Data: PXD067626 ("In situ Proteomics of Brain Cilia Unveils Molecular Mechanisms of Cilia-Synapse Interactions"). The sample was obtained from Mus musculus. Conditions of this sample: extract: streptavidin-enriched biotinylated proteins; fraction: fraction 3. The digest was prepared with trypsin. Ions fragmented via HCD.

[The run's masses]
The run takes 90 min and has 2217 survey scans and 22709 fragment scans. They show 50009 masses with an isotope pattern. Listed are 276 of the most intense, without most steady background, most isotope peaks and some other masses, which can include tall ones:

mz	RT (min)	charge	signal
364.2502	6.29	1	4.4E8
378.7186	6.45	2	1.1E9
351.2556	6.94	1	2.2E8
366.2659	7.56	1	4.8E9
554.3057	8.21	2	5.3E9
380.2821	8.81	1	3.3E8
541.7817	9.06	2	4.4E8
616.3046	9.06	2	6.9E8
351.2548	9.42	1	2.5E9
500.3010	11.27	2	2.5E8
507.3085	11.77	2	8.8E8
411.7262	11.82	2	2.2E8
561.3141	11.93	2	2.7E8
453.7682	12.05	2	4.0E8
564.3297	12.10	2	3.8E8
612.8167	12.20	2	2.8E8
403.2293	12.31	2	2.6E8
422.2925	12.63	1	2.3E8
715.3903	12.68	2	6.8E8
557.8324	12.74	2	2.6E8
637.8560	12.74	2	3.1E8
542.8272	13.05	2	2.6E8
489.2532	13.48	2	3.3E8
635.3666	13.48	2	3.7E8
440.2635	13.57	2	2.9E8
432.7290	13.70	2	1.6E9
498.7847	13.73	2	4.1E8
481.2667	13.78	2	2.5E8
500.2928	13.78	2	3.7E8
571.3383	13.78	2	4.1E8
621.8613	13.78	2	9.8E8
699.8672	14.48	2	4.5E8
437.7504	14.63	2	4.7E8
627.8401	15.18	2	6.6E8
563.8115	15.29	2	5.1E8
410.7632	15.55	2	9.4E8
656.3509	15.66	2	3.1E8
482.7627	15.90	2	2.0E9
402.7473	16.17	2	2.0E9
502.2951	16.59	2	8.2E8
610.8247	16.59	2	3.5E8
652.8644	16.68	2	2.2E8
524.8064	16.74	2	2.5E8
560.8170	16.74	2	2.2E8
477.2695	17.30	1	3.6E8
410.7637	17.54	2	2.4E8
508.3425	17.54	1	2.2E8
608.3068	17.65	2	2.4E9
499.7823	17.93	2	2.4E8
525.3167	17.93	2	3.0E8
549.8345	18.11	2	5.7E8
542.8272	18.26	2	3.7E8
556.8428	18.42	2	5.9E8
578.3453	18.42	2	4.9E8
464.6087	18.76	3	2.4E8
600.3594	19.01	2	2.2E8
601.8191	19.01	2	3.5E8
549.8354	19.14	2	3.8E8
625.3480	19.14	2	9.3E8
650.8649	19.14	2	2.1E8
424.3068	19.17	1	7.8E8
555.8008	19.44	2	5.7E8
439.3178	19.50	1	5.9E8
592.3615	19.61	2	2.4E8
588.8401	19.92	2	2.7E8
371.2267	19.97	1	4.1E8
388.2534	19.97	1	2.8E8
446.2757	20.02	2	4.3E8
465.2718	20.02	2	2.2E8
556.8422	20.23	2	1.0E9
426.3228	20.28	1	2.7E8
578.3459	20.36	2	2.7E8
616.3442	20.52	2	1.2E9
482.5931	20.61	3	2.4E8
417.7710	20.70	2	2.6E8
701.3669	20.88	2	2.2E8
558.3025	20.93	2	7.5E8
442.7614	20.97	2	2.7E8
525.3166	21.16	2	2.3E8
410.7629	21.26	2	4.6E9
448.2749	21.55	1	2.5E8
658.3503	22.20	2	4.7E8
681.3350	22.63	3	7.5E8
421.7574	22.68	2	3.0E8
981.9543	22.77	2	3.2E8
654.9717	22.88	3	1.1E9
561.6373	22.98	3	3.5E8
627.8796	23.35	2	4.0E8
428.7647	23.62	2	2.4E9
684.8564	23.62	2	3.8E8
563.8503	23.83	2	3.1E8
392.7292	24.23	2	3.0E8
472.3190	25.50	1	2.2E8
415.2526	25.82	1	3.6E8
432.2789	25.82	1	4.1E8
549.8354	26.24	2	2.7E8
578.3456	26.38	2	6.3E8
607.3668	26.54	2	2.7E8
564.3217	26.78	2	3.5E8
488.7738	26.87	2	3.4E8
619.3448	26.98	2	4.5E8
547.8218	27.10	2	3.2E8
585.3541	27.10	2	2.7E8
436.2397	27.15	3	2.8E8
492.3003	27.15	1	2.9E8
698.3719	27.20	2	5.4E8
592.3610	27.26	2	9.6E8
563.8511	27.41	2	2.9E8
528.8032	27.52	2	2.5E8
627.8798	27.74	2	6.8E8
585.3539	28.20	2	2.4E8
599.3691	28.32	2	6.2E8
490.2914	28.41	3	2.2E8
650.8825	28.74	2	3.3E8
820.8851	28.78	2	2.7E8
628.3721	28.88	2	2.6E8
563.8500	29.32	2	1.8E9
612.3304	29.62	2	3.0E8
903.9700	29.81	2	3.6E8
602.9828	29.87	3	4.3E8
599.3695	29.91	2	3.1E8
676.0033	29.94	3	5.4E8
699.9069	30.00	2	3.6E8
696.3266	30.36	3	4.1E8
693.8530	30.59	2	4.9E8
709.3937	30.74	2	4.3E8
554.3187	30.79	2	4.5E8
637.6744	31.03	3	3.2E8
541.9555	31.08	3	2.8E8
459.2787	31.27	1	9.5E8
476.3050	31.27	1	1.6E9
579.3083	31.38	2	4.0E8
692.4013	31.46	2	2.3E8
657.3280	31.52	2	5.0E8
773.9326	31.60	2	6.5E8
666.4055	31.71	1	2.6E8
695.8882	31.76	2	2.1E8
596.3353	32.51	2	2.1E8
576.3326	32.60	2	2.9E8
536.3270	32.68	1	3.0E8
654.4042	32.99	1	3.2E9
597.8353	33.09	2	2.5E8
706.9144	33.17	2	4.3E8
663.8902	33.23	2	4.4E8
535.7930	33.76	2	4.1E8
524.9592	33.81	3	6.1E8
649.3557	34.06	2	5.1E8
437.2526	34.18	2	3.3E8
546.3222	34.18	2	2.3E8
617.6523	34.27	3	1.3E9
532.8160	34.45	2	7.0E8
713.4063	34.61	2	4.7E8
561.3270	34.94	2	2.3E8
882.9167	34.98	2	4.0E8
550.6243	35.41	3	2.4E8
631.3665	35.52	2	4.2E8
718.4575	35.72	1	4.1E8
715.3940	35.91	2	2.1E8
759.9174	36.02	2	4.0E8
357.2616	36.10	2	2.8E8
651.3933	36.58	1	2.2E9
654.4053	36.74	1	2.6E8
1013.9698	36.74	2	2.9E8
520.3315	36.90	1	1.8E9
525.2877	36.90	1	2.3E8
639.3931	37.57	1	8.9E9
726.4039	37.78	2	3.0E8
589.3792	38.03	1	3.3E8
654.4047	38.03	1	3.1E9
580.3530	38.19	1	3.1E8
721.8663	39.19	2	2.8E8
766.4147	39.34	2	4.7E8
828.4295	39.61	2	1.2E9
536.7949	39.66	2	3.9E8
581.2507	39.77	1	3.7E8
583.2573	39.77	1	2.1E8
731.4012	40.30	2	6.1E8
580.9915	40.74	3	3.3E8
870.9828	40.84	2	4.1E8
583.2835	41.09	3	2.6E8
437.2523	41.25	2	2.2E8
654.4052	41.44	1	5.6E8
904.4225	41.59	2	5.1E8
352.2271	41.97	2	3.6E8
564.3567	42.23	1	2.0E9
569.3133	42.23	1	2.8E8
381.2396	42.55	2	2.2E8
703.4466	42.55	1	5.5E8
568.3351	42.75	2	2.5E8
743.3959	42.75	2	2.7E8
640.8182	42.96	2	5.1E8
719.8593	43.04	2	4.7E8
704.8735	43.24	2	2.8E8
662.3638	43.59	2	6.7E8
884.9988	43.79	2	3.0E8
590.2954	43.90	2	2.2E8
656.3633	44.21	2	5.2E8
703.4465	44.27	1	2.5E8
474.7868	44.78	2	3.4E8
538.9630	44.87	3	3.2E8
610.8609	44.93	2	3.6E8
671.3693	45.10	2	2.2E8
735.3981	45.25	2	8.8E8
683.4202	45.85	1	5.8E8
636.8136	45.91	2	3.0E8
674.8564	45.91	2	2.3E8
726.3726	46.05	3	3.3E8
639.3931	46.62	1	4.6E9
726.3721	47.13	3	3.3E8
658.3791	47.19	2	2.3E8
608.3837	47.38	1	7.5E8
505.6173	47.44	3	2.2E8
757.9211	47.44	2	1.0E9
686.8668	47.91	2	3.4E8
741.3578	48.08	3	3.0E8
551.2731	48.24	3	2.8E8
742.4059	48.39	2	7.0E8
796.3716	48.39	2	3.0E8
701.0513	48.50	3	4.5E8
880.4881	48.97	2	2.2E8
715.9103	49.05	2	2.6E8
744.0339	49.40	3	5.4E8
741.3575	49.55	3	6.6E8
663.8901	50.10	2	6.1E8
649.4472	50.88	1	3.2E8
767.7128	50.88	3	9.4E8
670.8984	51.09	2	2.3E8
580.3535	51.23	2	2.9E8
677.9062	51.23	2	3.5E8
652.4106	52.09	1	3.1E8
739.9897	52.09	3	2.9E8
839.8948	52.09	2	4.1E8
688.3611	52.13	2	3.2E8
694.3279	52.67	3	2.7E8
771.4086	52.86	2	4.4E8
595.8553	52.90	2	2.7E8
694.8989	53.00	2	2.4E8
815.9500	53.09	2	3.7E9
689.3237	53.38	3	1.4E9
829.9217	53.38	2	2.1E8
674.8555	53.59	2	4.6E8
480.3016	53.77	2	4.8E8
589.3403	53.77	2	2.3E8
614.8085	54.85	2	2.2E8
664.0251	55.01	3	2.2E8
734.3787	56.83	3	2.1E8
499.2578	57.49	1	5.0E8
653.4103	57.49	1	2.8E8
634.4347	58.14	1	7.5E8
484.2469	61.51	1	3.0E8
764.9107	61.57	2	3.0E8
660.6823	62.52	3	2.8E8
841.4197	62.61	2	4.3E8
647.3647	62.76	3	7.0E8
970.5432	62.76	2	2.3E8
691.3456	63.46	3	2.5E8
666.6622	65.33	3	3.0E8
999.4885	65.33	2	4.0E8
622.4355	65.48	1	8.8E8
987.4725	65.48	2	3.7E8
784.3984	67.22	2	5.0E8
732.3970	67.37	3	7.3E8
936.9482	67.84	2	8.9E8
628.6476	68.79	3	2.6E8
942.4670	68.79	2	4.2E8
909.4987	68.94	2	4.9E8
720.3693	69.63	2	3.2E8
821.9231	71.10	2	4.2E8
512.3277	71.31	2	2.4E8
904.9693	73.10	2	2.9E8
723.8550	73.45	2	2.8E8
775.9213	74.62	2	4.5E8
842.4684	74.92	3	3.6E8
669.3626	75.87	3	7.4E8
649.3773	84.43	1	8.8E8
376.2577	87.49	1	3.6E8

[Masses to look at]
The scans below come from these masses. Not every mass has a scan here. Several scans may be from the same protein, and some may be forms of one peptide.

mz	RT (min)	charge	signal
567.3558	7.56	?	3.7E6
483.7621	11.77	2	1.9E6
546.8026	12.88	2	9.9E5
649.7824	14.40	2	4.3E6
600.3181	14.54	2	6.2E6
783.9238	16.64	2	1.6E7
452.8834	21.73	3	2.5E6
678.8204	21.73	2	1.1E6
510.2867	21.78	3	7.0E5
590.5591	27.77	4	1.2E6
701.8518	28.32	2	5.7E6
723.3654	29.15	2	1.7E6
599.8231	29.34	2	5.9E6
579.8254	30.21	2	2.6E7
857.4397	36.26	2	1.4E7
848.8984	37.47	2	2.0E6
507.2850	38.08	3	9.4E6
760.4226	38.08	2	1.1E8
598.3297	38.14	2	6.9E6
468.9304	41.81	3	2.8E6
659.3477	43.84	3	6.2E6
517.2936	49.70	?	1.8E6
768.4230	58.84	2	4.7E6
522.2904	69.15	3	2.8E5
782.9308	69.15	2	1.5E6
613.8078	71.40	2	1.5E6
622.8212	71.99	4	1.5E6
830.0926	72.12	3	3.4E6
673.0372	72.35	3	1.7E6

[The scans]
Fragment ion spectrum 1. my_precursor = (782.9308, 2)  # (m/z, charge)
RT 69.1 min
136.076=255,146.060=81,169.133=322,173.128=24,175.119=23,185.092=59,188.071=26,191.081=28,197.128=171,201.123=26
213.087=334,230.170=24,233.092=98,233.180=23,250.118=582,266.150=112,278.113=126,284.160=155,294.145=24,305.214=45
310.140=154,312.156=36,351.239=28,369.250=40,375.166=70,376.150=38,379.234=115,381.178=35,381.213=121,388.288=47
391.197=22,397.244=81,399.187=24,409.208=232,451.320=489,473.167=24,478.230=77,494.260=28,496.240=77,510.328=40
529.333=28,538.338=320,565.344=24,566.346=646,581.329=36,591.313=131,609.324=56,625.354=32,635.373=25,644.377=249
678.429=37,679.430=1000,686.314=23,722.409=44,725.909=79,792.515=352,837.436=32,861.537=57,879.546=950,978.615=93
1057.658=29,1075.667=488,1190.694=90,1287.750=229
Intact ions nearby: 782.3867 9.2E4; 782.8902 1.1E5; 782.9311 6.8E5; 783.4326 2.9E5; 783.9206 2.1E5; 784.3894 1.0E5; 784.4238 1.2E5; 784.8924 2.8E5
Match: NYPDPVSIIDK(tmtpro) - 0.99
Identified fragments:
451.320,y1
566.346,y2
679.430,y3
792.515,y4
879.546,y5
978.615,y6
1075.667,y7
538.338,y7²⁺
1190.694,y8
1287.750,y9
644.377,y9²⁺
725.909,y10²⁺
278.113,b2
375.166,b3
686.314,b6
861.537,y5-H2O
1057.658,y7-H2O
529.333,y7-H2O²⁺
635.373,y9-H2O²⁺
473.167,b4-NH3
250.118,a2
169.133,PV-CO internal
173.128,SI-CO internal
185.092,PD-CO internal
197.128,PV internal
201.123,SI internal
213.087,PD internal
266.150,PVS-H2O internal
284.160,PVS internal
310.140,PDP internal
312.156,DPV internal
376.150,YPD internal
397.244,PVSI internal
399.187,DPVS internal
409.208,PDPV internal
496.240,PDPVS internal
510.328,PVSII internal
609.324,PDPVSI internal
625.354,PVSIID internal
136.076,immonium Y
305.214,tag ion

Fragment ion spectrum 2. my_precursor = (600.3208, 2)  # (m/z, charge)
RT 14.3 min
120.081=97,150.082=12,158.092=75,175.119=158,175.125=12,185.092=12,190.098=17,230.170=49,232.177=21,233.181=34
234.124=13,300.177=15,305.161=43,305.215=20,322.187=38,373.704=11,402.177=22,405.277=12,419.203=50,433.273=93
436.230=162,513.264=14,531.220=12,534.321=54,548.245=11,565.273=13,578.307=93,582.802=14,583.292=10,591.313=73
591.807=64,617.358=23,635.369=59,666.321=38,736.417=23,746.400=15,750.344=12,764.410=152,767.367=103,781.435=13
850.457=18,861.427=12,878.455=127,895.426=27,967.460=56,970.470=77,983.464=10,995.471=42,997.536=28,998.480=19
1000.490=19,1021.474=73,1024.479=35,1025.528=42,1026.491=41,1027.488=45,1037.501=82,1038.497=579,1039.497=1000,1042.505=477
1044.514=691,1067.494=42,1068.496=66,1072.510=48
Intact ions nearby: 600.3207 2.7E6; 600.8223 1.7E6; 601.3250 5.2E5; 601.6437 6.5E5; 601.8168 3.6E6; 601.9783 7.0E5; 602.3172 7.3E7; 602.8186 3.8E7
Match: (tmtpro)-QTTENFR - 0.99
Identified fragments:
175.119,y1
322.187,y2
436.230,y3
565.273,y4
666.321,y5
767.367,y6
433.273,b1
534.321,b2
635.369,b3
764.410,b4
878.455,b5
1025.528,b6
158.092,y1-NH3
305.161,y2-NH3
419.203,y3-NH3
548.245,y4-NH3
750.344,y6-NH3
617.358,b3-H2O
746.400,b4-H2O
861.427,b5-NH3
405.277,a1
736.417,a4
850.457,a5
591.313,parent-H2O²⁺
591.807,parent-NH3²⁺
120.081,immonium F
305.215,tag ion

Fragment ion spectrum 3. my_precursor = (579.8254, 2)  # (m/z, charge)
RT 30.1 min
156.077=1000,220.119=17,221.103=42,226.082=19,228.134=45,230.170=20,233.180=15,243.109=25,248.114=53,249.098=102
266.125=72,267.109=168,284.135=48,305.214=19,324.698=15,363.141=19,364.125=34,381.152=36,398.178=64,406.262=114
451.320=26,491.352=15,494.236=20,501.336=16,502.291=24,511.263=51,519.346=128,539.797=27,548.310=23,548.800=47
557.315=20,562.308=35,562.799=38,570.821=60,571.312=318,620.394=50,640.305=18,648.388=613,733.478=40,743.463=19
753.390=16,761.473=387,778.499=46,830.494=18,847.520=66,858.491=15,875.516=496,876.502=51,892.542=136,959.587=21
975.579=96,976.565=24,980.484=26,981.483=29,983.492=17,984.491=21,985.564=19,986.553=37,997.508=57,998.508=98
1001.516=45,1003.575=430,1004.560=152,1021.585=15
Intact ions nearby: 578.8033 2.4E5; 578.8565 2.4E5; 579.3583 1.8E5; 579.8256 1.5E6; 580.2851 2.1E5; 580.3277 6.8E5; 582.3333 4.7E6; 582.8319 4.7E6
Match: (tmtpro)-TLELNQH - 0.99
Identified fragments:
156.077,y1
284.135,y2
398.178,y3
511.263,y4
640.305,y5
753.390,y6
406.262,b1
519.346,b2
648.388,b3
761.473,b4
875.516,b5
1003.575,b6
266.125,y2-H2O
267.109,y2-NH3
381.152,y3-NH3
494.236,y4-NH3
501.336,b2-H2O
743.463,b4-H2O
858.491,b5-NH3
985.564,b6-H2O
986.553,b6-NH3
491.352,a2
620.394,a3
733.478,a4
847.520,a5
975.579,a6
570.821,parent-H2O²⁺
571.312,parent-NH3²⁺
228.134,LN internal
243.109,NQ internal
305.214,tag ion

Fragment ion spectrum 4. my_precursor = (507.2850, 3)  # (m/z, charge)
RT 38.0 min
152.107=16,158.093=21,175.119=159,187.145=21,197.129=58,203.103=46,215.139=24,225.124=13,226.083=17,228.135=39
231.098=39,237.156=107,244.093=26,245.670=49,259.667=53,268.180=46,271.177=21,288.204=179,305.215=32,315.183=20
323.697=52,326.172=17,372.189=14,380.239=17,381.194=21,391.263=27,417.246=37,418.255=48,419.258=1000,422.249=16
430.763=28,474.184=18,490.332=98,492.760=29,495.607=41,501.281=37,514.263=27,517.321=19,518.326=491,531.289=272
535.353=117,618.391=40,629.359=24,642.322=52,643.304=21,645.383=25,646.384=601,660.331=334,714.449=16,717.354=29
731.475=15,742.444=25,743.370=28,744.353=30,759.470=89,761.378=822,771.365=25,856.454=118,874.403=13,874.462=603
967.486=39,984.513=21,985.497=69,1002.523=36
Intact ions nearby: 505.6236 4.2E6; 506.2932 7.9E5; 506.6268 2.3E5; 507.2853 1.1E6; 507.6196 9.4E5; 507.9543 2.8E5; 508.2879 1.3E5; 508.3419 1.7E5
Match: (tmtpro)-NVQLTENEIR - 0.99
Identified fragments:
175.119,y1
288.204,y2
417.246,y3
531.289,y4
660.331,y5
761.378,y6
381.194,y6²⁺
874.462,y7
1002.523,y8
419.258,b1
518.326,b2
646.384,b3
759.470,b4
158.093,y1-NH3
271.177,y2-NH3
514.263,y4-NH3
642.322,y5-H2O
643.304,y5-NH3
743.370,y6-H2O
744.353,y6-NH3
372.189,y6-H2O²⁺
856.454,y7-H2O
984.513,y8-H2O
985.497,y8-NH3
492.760,y8-H2O²⁺
629.359,b3-NH3
742.444,b4-NH3
391.263,a1
490.332,a2
618.391,a3
731.475,a4
501.281,parent-H2O³⁺
187.145,LT-CO internal
197.129,LT-H2O internal
203.103,TE-CO internal
215.139,LT internal
226.083,EN-H2O internal
228.135,VQ internal
231.098,TE internal
244.093,EN internal
474.184,TENE internal
305.215,tag ion

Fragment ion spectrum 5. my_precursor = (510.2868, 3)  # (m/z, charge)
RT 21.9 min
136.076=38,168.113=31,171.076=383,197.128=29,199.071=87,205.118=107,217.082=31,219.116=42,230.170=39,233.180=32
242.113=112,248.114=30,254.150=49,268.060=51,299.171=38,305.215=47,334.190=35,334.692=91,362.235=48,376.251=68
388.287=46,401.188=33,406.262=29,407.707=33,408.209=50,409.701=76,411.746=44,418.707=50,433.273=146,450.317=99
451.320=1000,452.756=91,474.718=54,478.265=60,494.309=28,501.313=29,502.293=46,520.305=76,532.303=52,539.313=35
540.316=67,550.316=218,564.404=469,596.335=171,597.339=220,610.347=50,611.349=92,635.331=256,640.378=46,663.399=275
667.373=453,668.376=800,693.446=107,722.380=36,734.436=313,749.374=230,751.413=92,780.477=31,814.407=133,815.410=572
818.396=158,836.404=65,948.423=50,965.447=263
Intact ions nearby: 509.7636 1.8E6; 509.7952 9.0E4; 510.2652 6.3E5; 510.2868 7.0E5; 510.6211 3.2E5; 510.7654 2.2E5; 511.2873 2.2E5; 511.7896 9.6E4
Match: (tmtpro)-GASN(deam)NSEIK(tmtpro) - 0.95
Identified fragments:
451.320,y1
564.404,y2
693.446,y3
780.477,y4
362.235,b1
433.273,b2
520.305,b3
635.331,b4
749.374,b5
836.404,b6
965.447,b7
502.293,b3-H2O
818.396,b6-H2O
948.423,b7-NH3
305.215,tag ion

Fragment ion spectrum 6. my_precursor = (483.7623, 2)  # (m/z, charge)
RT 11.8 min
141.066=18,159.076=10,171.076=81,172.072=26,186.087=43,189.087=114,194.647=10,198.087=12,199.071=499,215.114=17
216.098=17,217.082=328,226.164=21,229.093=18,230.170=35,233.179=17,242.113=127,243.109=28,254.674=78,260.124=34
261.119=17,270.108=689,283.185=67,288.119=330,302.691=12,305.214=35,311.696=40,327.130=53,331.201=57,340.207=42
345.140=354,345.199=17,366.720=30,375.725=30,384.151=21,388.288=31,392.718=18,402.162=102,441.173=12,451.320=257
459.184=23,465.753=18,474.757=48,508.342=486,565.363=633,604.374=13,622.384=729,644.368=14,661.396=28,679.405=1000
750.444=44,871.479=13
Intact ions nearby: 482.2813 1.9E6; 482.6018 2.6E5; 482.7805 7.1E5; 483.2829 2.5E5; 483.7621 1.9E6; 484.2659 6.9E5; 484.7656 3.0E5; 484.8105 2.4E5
Match: ASEGGGGK(tmtpro) - 0.99
Identified fragments:
451.320,y1
508.342,y2
565.363,y3
622.384,y4
311.696,y4²⁺
679.405,y5
340.207,y5²⁺
159.076,b2
288.119,b3
345.140,b4
402.162,b5
459.184,b6
604.374,y4-H2O
141.066,b2-H2O
270.108,b3-H2O
327.130,b4-H2O
384.151,b5-H2O
441.173,b6-H2O
260.124,a3
474.757,parent-H2O²⁺
172.072,GGG internal
189.087,SE-CO internal
199.071,SE-H2O internal
217.082,SE internal
229.093,GGGG internal
305.214,tag ion

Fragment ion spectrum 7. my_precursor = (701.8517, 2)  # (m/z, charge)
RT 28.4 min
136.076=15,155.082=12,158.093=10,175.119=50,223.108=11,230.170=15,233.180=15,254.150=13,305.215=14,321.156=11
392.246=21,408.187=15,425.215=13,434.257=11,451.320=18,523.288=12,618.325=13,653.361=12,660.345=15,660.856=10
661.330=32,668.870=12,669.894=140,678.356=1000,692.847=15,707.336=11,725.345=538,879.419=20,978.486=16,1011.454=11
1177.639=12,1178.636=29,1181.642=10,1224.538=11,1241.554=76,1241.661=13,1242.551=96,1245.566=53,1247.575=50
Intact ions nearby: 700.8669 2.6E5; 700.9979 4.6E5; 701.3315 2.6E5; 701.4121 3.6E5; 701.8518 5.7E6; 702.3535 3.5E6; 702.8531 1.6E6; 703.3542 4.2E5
Match: (tmtpro)-SMSDPGVSYR - 0.99
Identified fragments:
175.119,y1
425.215,y3
678.356,y6
1011.454,y9
392.246,b1
523.288,b2
725.345,b4
879.419,b6
978.486,b7
158.093,y1-NH3
321.156,y2-NH3
408.187,y3-NH3
660.345,y6-H2O
661.330,y6-NH3
707.336,b4-H2O
692.847,parent-H2O²⁺
155.082,PG internal
254.150,PGV internal
136.076,immonium Y
305.215,tag ion

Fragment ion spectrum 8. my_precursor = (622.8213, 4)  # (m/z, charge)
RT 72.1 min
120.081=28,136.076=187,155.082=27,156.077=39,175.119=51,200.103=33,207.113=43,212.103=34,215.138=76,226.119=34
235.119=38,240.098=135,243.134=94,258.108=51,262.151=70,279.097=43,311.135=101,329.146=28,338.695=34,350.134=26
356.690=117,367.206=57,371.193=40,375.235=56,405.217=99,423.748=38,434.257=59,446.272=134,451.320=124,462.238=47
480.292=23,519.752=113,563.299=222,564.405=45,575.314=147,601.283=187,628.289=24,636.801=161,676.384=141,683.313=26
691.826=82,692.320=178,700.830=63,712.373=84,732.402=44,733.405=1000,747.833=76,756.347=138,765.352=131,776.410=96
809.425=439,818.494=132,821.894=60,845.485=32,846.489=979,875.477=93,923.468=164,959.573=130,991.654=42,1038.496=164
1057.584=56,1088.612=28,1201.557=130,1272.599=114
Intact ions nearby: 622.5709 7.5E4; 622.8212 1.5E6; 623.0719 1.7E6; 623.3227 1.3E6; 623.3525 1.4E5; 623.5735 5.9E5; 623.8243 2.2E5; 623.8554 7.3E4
Match: (tmtpro)-EELGLIEQAYDNPHEALSR - 0.99
Identified fragments:
175.119,y1
262.151,y2
375.235,y3
446.272,y4
575.314,y5
712.373,y6
356.690,y6²⁺
809.425,y7
405.217,y7²⁺
923.468,y8
462.238,y8²⁺
1038.496,y9
519.752,y9²⁺
1201.557,y10
601.283,y10²⁺
1272.599,y11
636.801,y11²⁺
700.830,y12²⁺
765.352,y13²⁺
821.894,y14²⁺
434.257,b1
563.299,b2
676.384,b3
733.405,b4
846.489,b5
959.573,b6
1088.612,b7
628.289,y11-NH3²⁺
691.826,y12-H2O²⁺
692.320,y12-NH3²⁺
756.347,y13-H2O²⁺
818.494,a5
200.103,QA internal
212.103,NP internal
215.138,EL-CO internal
235.119,PH internal
240.098,EQ-H2O internal
243.134,EL internal
258.108,EQ internal
279.097,YD internal
311.135,EQA-H2O internal
329.146,EQA internal
350.134,AYD internal
371.193,IEQ internal
136.076,immonium Y

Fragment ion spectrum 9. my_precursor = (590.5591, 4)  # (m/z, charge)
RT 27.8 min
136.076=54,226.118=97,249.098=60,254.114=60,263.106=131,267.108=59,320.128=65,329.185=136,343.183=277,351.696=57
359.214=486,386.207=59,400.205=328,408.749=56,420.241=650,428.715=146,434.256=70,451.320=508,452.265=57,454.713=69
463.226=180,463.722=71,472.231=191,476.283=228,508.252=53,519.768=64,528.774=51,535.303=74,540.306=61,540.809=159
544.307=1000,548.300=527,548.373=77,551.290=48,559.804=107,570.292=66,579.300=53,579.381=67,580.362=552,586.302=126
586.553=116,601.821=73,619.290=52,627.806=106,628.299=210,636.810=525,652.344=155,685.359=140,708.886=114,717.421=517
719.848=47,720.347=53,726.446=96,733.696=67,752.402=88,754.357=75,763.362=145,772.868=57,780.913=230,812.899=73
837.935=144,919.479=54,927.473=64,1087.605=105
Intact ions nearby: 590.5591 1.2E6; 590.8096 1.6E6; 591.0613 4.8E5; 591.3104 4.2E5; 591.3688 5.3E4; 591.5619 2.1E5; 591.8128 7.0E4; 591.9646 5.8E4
Match: (tmtpro)-DQHNGSLTDPSSVHEK(tmtpro) - 0.99
Identified fragments:
451.320,y1
580.362,y2
717.421,y3
359.214,y3²⁺
408.749,y4²⁺
452.265,y5²⁺
1087.605,y7
544.307,y7²⁺
601.821,y8²⁺
652.344,y9²⁺
708.886,y10²⁺
752.402,y11²⁺
780.913,y12²⁺
837.935,y13²⁺
420.241,b1
548.300,b2
685.359,b3
343.183,b3²⁺
400.205,b4²⁺
428.715,b5²⁺
472.231,b6²⁺
528.774,b7²⁺
579.300,b8²⁺
636.810,b9²⁺
535.303,y7-H2O²⁺
463.226,b6-H2O²⁺
463.722,b6-NH3²⁺
519.768,b7-H2O²⁺
570.292,b8-H2O²⁺
627.806,b9-H2O²⁺
628.299,b9-NH3²⁺
719.848,b11-H2O²⁺
720.347,b11-NH3²⁺
763.362,b12-H2O²⁺
812.899,b13-H2O²⁺
586.302,parent-NH3⁴⁺
249.098,HE-H2O internal
267.108,HE internal
508.252,PSSVH internal
586.553,parent-NH3⁴⁺ M+1

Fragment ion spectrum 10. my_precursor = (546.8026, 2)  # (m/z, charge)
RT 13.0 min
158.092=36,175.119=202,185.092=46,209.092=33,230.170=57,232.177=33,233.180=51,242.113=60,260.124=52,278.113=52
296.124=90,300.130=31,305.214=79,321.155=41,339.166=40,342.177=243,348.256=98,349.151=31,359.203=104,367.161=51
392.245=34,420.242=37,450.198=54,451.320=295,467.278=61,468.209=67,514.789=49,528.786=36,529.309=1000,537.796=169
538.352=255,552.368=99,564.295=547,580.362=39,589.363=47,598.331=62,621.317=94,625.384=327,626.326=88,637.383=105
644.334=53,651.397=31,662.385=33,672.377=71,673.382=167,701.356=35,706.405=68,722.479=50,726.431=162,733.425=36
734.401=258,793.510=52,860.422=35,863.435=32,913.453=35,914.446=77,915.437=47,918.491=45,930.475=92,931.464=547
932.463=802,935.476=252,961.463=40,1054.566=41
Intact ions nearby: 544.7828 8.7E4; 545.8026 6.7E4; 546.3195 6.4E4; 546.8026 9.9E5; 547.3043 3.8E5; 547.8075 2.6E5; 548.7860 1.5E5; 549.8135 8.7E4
Match: (tmtpro)-SGN(deam)GIPSR - 0.99
Identified fragments:
175.119,y1
359.203,y3
529.309,y5
644.334,y6
701.356,y7
392.245,b1
564.295,b3
621.317,b4
734.401,b5
918.491,b7
158.092,y1-NH3
342.177,y3-NH3
626.326,y6-H2O
706.405,a5
537.796,parent-H2O²⁺
305.214,tag ion

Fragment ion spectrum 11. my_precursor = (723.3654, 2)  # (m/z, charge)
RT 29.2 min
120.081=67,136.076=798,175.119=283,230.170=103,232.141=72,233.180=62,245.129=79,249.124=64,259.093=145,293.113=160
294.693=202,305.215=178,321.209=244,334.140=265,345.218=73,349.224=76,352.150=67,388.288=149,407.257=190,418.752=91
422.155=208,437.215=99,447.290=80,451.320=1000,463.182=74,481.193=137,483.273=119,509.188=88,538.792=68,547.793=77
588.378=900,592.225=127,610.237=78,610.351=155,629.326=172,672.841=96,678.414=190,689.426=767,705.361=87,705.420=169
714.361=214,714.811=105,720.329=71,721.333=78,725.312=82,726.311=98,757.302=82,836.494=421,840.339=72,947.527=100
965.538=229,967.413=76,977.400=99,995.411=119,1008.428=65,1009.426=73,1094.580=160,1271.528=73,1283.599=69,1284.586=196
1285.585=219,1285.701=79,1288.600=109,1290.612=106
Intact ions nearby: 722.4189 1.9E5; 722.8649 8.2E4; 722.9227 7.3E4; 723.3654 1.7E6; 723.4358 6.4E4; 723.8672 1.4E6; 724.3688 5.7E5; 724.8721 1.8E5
Match: TSYEEFTHK(tmtpro) - 0.99
Identified fragments:
451.320,y1
588.378,y2
689.426,y3
836.494,y4
418.752,y4²⁺
965.538,y5
483.273,y5²⁺
1094.580,y6
547.793,y6²⁺
629.326,y7²⁺
672.841,y8²⁺
352.150,b3
481.193,b4
610.237,b5
757.302,b6
995.411,b8
947.527,y5-H2O
538.792,y6-H2O²⁺
334.140,b3-H2O
463.182,b4-H2O
592.225,b5-H2O
840.339,b7-H2O
977.400,b8-H2O
967.413,a8
714.361,parent-H2O²⁺
249.124,FT internal
259.093,EE internal
293.113,YE internal
422.155,YEE internal
509.188,SYEE internal
120.081,immonium F
136.076,immonium Y
305.215,tag ion

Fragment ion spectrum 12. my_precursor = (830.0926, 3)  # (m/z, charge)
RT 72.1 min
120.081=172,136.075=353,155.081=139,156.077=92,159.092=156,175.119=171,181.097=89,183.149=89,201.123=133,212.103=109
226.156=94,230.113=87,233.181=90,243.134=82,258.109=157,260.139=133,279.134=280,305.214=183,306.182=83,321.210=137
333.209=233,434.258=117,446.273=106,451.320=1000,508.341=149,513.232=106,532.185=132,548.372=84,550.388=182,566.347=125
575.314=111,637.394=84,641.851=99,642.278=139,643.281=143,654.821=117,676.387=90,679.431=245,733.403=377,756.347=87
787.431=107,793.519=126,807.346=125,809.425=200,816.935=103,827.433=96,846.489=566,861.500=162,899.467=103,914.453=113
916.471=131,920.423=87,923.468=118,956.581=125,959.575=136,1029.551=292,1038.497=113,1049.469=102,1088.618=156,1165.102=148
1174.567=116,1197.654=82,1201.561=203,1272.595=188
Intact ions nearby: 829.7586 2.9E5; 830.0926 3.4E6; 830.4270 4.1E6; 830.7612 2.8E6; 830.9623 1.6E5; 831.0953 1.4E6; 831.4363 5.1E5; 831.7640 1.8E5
The same neutral mass as scan 8, in a different charge state and at about the same time. Recurring here: scan 8's y1, y4, y5, y7, y8, y9, y10 and y11.
Match: (tmtpro)-EELGLIEQAYDNPHEALSR - 0.99
Identified fragments:
175.119,y1
446.273,y4
575.314,y5
809.425,y7
923.468,y8
1038.497,y9
1201.561,y10
1272.595,y11
434.258,b1
676.387,b3
733.403,b4
846.489,b5
959.575,b6
1088.618,b7
756.347,y13-H2O²⁺
136.075,immonium Y
305.214,tag ion

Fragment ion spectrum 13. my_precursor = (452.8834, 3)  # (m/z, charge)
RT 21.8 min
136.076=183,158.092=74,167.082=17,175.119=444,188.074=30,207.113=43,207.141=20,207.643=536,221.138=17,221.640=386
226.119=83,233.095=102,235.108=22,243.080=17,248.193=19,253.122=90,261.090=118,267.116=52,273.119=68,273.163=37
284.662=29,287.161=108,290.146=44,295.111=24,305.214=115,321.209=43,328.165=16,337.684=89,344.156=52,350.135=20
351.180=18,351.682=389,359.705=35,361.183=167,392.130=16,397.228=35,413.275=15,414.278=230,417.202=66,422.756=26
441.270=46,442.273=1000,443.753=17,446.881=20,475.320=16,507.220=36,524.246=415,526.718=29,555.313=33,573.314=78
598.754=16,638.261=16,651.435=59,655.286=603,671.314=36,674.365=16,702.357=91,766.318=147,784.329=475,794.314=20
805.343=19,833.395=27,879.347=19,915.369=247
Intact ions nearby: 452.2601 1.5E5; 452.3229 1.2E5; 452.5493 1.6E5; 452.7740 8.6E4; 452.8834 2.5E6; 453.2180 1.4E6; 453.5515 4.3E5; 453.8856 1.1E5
Match: (tmtpro)-HMEMYADR - 0.99
Identified fragments:
175.119,y1
290.146,y2
361.183,y3
524.246,y4
655.286,y5
784.329,y6
915.369,y7
442.273,b1
221.640,b1²⁺
573.314,b2
287.161,b2²⁺
702.357,b3
351.682,b3²⁺
833.395,b4
417.202,b4²⁺
158.092,y1-NH3
273.119,y2-NH3
344.156,y3-NH3
507.220,y4-NH3
638.261,y5-NH3
766.318,y6-H2O
414.278,a1
674.365,a3
446.881,parent-H2O³⁺
207.113,YA-CO internal
233.095,ME-CO internal
235.108,YA internal
243.080,ME-H2O internal
261.090,ME internal
267.116,MY-CO internal
295.111,MY internal
350.135,YAD internal
392.130,MEM internal
136.076,immonium Y
305.214,tag ion

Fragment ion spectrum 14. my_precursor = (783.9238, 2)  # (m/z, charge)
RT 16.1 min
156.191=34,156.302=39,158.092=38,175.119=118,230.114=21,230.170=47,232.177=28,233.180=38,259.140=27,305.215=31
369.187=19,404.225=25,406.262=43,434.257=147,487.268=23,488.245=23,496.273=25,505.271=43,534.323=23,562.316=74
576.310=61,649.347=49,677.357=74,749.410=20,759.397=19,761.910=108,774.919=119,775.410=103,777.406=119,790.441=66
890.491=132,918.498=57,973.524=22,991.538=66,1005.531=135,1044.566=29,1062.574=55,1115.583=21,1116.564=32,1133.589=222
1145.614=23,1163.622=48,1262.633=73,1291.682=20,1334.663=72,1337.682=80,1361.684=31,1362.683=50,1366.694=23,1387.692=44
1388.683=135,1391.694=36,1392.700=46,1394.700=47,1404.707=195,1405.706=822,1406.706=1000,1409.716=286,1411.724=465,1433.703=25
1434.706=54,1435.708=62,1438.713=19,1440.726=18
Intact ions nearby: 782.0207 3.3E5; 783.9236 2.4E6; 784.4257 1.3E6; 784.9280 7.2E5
Match: (tmtpro)-EQSQLTATQTR - 0.99
Identified fragments:
175.119,y1
404.225,y3
505.271,y4
576.310,y5
677.357,y6
790.441,y7
918.498,y8
1005.531,y9
1133.589,y10
434.257,b1
562.316,b2
649.347,b3
777.406,b4
890.491,b5
991.538,b6
1062.574,b7
1163.622,b8
1291.682,b9
158.092,y1-NH3
259.140,y2-NH3
488.245,y4-NH3
1115.583,y10-H2O
1116.564,y10-NH3
759.397,b4-H2O
973.524,b6-H2O
1044.566,b7-H2O
1145.614,b8-H2O
406.262,a1
534.323,a2
749.410,a4
774.919,parent-H2O²⁺
775.410,parent-NH3²⁺
305.215,tag ion

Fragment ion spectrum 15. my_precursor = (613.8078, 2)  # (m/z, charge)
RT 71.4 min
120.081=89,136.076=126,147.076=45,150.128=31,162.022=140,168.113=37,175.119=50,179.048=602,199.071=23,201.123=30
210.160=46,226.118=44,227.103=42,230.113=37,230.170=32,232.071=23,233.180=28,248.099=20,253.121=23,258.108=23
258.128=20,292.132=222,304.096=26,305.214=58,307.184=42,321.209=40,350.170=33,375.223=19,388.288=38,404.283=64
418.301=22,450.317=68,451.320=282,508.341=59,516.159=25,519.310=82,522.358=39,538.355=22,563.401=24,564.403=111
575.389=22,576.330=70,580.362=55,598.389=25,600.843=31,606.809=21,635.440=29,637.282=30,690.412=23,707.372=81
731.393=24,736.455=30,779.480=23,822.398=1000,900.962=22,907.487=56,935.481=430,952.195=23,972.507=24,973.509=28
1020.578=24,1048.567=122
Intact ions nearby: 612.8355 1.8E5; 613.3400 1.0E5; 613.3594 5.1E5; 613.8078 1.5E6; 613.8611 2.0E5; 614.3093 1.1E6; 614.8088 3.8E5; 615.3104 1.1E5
Match: (tmtpro)-VDGMDILC(cam) - 0.99
Identified fragments:
179.048,y1
292.132,y2
404.283,b1
519.310,b2
576.330,b3
707.372,b4
822.398,b5
935.481,b6
1048.567,b7
907.487,a6
304.096,DGM internal
305.214,tag ion

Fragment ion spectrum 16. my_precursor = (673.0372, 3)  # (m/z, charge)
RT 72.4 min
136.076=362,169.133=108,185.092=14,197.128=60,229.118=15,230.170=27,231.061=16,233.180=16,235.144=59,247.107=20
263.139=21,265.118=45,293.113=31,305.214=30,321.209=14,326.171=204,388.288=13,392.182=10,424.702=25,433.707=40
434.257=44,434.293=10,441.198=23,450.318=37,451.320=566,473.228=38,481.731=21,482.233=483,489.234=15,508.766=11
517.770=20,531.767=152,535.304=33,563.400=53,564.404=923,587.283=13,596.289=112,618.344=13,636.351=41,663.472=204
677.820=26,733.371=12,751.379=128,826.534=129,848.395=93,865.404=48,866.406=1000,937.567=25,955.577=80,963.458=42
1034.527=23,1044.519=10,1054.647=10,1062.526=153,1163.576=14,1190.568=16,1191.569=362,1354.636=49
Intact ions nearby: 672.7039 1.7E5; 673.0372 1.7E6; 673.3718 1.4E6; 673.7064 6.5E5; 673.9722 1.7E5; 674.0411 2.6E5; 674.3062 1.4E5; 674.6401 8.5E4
Match: (tmtpro)-ETTDDPVEYVLK(tmtpro) - 0.99
Identified fragments:
451.320,y1
564.404,y2
663.472,y3
826.534,y4
955.577,y5
1054.647,y6
434.257,b1
535.304,b2
636.351,b3
751.379,b4
866.406,b5
963.458,b6
1062.526,b7
1191.569,b8
1354.636,b9
434.293,y1-NH3
937.567,y5-H2O
618.344,b3-H2O
733.371,b4-H2O
848.395,b5-H2O
1044.519,b7-H2O
1034.527,a7
1163.576,a8
169.133,PV-CO internal
197.128,PV internal
229.118,VE internal
231.061,DD internal
235.144,YV-CO internal
263.139,YV internal
265.118,EY-CO internal
293.113,EY internal
326.171,PVE internal
392.182,VEY internal
441.198,DPVE internal
489.234,PVEY internal
136.076,immonium Y
305.214,tag ion

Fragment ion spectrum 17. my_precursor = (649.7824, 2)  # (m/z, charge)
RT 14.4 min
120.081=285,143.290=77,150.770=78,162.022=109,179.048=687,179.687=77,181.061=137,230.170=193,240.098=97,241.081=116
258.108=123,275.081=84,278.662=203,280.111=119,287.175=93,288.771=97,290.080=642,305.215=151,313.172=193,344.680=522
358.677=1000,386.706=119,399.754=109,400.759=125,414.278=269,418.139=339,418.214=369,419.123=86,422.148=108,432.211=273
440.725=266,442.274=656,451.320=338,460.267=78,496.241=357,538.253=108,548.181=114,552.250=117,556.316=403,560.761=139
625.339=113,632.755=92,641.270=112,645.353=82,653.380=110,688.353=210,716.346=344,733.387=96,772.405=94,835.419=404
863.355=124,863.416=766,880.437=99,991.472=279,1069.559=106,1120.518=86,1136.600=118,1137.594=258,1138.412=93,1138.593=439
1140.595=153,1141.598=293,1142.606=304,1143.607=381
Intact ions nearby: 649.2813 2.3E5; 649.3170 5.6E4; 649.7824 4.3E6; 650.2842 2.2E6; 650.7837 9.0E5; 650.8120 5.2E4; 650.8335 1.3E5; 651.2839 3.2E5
Match: (tmtpro)-HNC(cam)FQEC(cam) - 0.98
Identified fragments:
179.048,y1
442.274,b1
556.316,b2
716.346,b3
863.416,b4
432.211,b4²⁺
991.472,b5
496.241,b5²⁺
1120.518,b6
560.761,b6²⁺
290.080,y2-H2O
418.139,y3-H2O
419.123,y3-NH3
552.250,b6-NH3²⁺
414.278,a1
688.353,a3
835.419,a4
641.270,parent-NH3²⁺
240.098,QE-H2O internal
258.108,QE internal
275.081,NC(cam) internal
422.148,NC(cam)F internal
120.081,immonium F
305.215,tag ion

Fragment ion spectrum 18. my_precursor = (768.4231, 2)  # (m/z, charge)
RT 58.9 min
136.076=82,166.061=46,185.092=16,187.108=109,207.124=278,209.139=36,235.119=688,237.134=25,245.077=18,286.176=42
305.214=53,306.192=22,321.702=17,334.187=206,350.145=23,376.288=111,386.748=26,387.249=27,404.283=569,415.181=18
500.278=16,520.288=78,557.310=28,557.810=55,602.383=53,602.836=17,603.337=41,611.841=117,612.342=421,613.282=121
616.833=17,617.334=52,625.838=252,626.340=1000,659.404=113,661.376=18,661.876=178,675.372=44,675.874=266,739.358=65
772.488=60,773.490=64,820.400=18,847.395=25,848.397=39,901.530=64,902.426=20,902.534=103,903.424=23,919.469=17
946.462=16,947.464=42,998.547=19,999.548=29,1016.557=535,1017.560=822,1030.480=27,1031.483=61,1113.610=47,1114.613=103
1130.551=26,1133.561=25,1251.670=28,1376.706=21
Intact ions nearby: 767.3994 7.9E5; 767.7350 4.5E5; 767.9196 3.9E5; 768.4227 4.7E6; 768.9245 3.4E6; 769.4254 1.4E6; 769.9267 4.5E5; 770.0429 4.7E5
Match: (tmtpro)-VPTGLEDPHVPA - 0.99
Identified fragments:
187.108,y2
286.176,y3
520.288,y5
404.283,b1
602.383,b3
659.404,b4
772.488,b5
901.530,b6
1016.557,b7
1113.610,b8
625.838,b9²⁺
675.372,b10²⁺
998.547,b7-H2O
616.833,b9-H2O²⁺
376.288,a1
334.187,PHV internal
350.145,DPH internal
415.181,GLED internal
613.282,PTGLED internal
305.214,tag ion

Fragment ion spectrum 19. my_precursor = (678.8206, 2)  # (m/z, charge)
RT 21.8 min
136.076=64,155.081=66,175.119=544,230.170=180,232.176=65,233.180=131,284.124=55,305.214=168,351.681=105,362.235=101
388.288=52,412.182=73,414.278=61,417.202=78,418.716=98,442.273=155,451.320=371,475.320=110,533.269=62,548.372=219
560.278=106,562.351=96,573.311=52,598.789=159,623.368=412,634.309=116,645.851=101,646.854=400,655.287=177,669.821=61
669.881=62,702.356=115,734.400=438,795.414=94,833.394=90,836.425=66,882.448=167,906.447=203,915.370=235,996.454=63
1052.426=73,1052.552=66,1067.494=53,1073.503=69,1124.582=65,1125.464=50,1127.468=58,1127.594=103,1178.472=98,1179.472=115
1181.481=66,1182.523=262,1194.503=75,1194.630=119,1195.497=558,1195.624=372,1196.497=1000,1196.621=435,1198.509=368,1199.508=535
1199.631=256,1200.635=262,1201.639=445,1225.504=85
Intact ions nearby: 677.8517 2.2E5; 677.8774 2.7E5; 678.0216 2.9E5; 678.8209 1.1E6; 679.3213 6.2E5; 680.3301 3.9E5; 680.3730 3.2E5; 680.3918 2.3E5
The same neutral mass as scan 13, at another charge and at about the same time. Shared peaks include that scan's b1, b2, b3, b4, b4²⁺, y1, y5 and y7.
Match: (tmtpro)-HMEMYADR - 0.99
Identified fragments:
175.119,y1
655.287,y5
915.370,y7
442.273,b1
573.311,b2
702.356,b3
833.394,b4
417.202,b4²⁺
996.454,b5
1067.494,b6
1182.523,b7
414.278,a1
669.821,parent-H2O²⁺
136.076,immonium Y
305.214,tag ion

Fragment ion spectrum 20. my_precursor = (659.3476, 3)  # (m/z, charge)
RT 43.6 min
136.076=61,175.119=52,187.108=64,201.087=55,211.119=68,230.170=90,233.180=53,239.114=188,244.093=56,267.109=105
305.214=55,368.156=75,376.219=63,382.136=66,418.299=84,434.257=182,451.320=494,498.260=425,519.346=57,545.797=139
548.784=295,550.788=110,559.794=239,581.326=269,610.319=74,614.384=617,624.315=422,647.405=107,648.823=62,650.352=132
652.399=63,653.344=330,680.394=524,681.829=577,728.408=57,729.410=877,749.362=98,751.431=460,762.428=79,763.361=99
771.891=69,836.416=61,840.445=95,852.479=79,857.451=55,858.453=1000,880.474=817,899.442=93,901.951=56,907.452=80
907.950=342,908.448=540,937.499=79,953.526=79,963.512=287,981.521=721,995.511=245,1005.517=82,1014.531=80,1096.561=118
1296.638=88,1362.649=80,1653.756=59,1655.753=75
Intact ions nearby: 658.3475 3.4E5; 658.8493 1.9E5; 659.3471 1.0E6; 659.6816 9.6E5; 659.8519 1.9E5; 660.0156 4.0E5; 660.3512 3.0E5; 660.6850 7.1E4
Match: (tmtpro)-EFVAETHEDYK(tmtpro) - 0.99
Identified fragments:
451.320,y1
614.384,y2
729.410,y3
858.453,y4
995.511,y5
498.260,y5²⁺
1096.561,y6
548.784,y6²⁺
1296.638,y8
648.823,y8²⁺
771.891,y10²⁺
434.257,b1
581.326,b2
680.394,b3
751.431,b4
880.474,b5
981.521,b6
559.794,b7²⁺
624.315,b8²⁺
1362.649,b9
681.829,b9²⁺
763.361,b10²⁺
840.445,y4-H2O
963.512,b6-H2O
550.788,b7-H2O²⁺
652.399,a3
852.479,a5
953.526,a6
653.344,parent-H2O³⁺
201.087,AE internal
211.119,TH-CO internal
239.114,TH internal
267.109,HE internal
368.156,ETH internal
382.136,HED internal
136.076,immonium Y
305.214,tag ion

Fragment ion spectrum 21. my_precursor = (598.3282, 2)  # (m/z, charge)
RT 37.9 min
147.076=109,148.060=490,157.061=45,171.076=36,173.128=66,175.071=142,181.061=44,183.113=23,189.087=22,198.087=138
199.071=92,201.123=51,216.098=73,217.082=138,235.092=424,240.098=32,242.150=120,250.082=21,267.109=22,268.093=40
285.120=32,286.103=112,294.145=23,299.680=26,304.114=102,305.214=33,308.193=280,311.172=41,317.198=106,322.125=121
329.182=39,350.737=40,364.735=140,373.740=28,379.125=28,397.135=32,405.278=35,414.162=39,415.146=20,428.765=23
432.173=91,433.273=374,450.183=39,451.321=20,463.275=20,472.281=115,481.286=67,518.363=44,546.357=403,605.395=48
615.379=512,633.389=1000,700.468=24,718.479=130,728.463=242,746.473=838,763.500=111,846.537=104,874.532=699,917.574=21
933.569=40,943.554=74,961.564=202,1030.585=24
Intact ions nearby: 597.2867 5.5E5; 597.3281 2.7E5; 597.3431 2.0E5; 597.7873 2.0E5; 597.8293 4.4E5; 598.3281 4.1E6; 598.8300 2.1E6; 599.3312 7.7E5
Match: (tmtpro)-QLSLQSSE - 0.99
Identified fragments:
148.060,y1
235.092,y2
322.125,y3
450.183,y4
433.273,b1
546.357,b2
633.389,b3
746.473,b4
874.532,b5
961.564,b6
217.082,y2-H2O
304.114,y3-H2O
432.173,y4-H2O
615.379,b3-H2O
728.463,b4-H2O
943.554,b6-H2O
1030.585,b7-H2O
405.278,a1
518.363,a2
605.395,a3
718.479,a4
846.537,a5
933.569,a6
147.076,SS-CO internal
157.061,SS-H2O internal
173.128,LS-CO internal
175.071,SS internal
183.113,LS-H2O internal
198.087,QS-H2O internal
201.123,LS internal
216.098,QS internal
242.150,LQ internal
311.172,SLQ-H2O internal
329.182,SLQ internal
305.214,tag ion

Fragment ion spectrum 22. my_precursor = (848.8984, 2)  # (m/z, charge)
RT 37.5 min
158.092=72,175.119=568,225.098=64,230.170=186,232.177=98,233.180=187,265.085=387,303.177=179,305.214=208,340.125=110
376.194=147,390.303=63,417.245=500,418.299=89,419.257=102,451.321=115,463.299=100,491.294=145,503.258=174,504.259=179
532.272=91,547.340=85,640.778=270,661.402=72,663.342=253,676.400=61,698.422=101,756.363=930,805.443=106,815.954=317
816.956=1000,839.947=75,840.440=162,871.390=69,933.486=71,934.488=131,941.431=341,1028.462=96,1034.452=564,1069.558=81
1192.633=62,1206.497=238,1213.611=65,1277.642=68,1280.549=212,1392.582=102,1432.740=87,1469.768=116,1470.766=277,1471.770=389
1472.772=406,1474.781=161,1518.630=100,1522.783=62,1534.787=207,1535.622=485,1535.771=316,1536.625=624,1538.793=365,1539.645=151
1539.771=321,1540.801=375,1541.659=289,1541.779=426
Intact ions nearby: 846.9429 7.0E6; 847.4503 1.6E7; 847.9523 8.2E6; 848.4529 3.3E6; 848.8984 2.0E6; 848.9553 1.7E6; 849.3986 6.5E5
Match: (tmtpro)-WGDYDSHDIER - 0.99
Identified fragments:
175.119,y1
417.245,y3
532.272,y4
756.363,y6
871.390,y7
1034.452,y8
1206.497,y10
491.294,b1
663.342,b3
941.431,b5
1028.462,b6
1280.549,b8
640.778,b8²⁺
158.092,y1-NH3
463.299,a1
340.125,DSH internal
305.214,tag ion

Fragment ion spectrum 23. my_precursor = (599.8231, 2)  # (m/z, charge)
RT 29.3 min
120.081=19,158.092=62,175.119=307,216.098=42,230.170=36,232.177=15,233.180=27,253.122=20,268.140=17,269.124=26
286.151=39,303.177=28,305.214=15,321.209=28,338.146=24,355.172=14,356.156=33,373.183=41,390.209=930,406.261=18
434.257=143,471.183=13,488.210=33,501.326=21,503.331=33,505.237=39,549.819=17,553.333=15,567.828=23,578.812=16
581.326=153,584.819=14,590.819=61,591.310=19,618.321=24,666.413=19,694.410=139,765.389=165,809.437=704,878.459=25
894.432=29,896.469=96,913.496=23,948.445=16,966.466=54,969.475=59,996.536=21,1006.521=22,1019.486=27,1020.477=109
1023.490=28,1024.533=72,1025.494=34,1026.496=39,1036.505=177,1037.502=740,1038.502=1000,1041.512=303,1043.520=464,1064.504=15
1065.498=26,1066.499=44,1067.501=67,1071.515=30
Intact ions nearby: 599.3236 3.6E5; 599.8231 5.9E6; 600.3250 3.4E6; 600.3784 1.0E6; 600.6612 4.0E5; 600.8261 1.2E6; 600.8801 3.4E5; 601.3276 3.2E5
Match: (tmtpro)-EFIDSQR - 0.99
Identified fragments:
175.119,y1
303.177,y2
390.209,y3
505.237,y4
253.122,y4²⁺
618.321,y5
765.389,y6
434.257,b1
581.326,b2
694.410,b3
809.437,b4
896.469,b5
1024.533,b6
158.092,y1-NH3
286.151,y2-NH3
373.183,y3-NH3
488.210,y4-NH3
878.459,b5-H2O
1006.521,b6-H2O
406.261,a1
553.333,a2
666.413,a3
996.536,a6
590.819,parent-H2O²⁺
591.310,parent-NH3²⁺
216.098,SQ internal
120.081,immonium F
305.214,tag ion

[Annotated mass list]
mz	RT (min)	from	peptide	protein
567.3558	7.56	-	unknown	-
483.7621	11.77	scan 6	ASEGGGGK(tmtpro)	Acaca (or a close relative)
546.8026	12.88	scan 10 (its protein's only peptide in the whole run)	(tmtpro)-SGN(deam)GIPSR	Ube4a (rests on one peptide)
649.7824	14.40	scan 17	(tmtpro)-HNC(cam)FQEC(cam)	Iars1
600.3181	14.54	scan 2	(tmtpro)-QTTENFR	Arhgap39
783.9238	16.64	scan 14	(tmtpro)-EQSQLTATQTR	Prpf8
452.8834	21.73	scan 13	(tmtpro)-HMEMYADR	Acaca
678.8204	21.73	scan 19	(tmtpro)-HMEMYADR	Acaca
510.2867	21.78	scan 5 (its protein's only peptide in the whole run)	(tmtpro)-GASN(deam)NSEIK(tmtpro)	Ube3a (rests on one peptide)
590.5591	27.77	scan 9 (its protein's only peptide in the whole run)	(tmtpro)-DQHNGSLTDPSSVHEK(tmtpro)	Vmp1 (rests on one peptide)
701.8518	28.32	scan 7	(tmtpro)-SMSDPGVSYR	Pdha1
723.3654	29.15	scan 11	TSYEEFTHK(tmtpro)	Prpf8
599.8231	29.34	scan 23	(tmtpro)-EFIDSQR	Prpf8
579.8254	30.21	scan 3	(tmtpro)-TLELNQH	Acaca
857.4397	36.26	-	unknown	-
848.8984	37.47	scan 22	(tmtpro)-WGDYDSHDIER	Prpf8
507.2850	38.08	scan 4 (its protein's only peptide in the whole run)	(tmtpro)-NVQLTENEIR	Ppp1ca (rests on one peptide)
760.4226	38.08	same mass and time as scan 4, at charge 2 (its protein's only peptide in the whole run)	(tmtpro)-NVQLTENEIR	Ppp1ca (rests on one peptide)
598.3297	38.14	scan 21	(tmtpro)-QLSLQSSE	Ptpn5
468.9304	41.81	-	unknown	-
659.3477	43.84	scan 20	(tmtpro)-EFVAETHEDYK(tmtpro)	Asap2
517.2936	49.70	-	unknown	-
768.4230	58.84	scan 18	(tmtpro)-VPTGLEDPHVPA	Arhgap39
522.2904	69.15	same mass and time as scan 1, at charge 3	NYPDPVSIIDK(tmtpro)	Iars1
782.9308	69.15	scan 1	NYPDPVSIIDK(tmtpro)	Iars1
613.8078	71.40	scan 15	(tmtpro)-VDGMDILC(cam)	Pdha1
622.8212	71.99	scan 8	(tmtpro)-EELGLIEQAYDNPHEALSR	Prpf8
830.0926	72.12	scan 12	(tmtpro)-EELGLIEQAYDNPHEALSR	Prpf8
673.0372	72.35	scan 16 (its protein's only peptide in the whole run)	(tmtpro)-ETTDDPVEYVLK(tmtpro)	Hykk (rests on one peptide)

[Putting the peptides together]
- Scans 1 and 17: 2 peptides of Isoleucine--tRNA ligase, cytoplasmic (Iars1, Q8BU30). These scans cover residues 25-31 and 607-617 of its 1262 residues.
- Scans 2 and 18: 2 peptides of Rho GTPase-activating protein 39 (Arhgap39, P59281). These scans cover residues 784-790 and 976-987 of its 1107 residues.
- Scans 3, 6, 13 and 19: 3 peptides of Acetyl-CoA carboxylase 1 (Acaca, Q5SWU9). These scans cover residues 10-16, 311-318 and 2103-2110 of its 2345 residues. 1 of the peptides could also come from a close relative.
- Scans 7 and 15: 2 peptides of Pyruvate dehydrogenase E1 component subunit alpha, somatic form, mitochondrial (Pdha1, P35486). These scans cover residues 254-261 and 293-302 of its 390 residues.
- Scans 8, 11, 12, 14, 22 and 23: 5 peptides of Pre-mRNA-processing-splicing factor 8 (Prpf8, Q99PV0). These scans cover residues 862-880, 1202-1210, 1378-1384, 1668-1678 and 2035-2045 of its 2335 residues.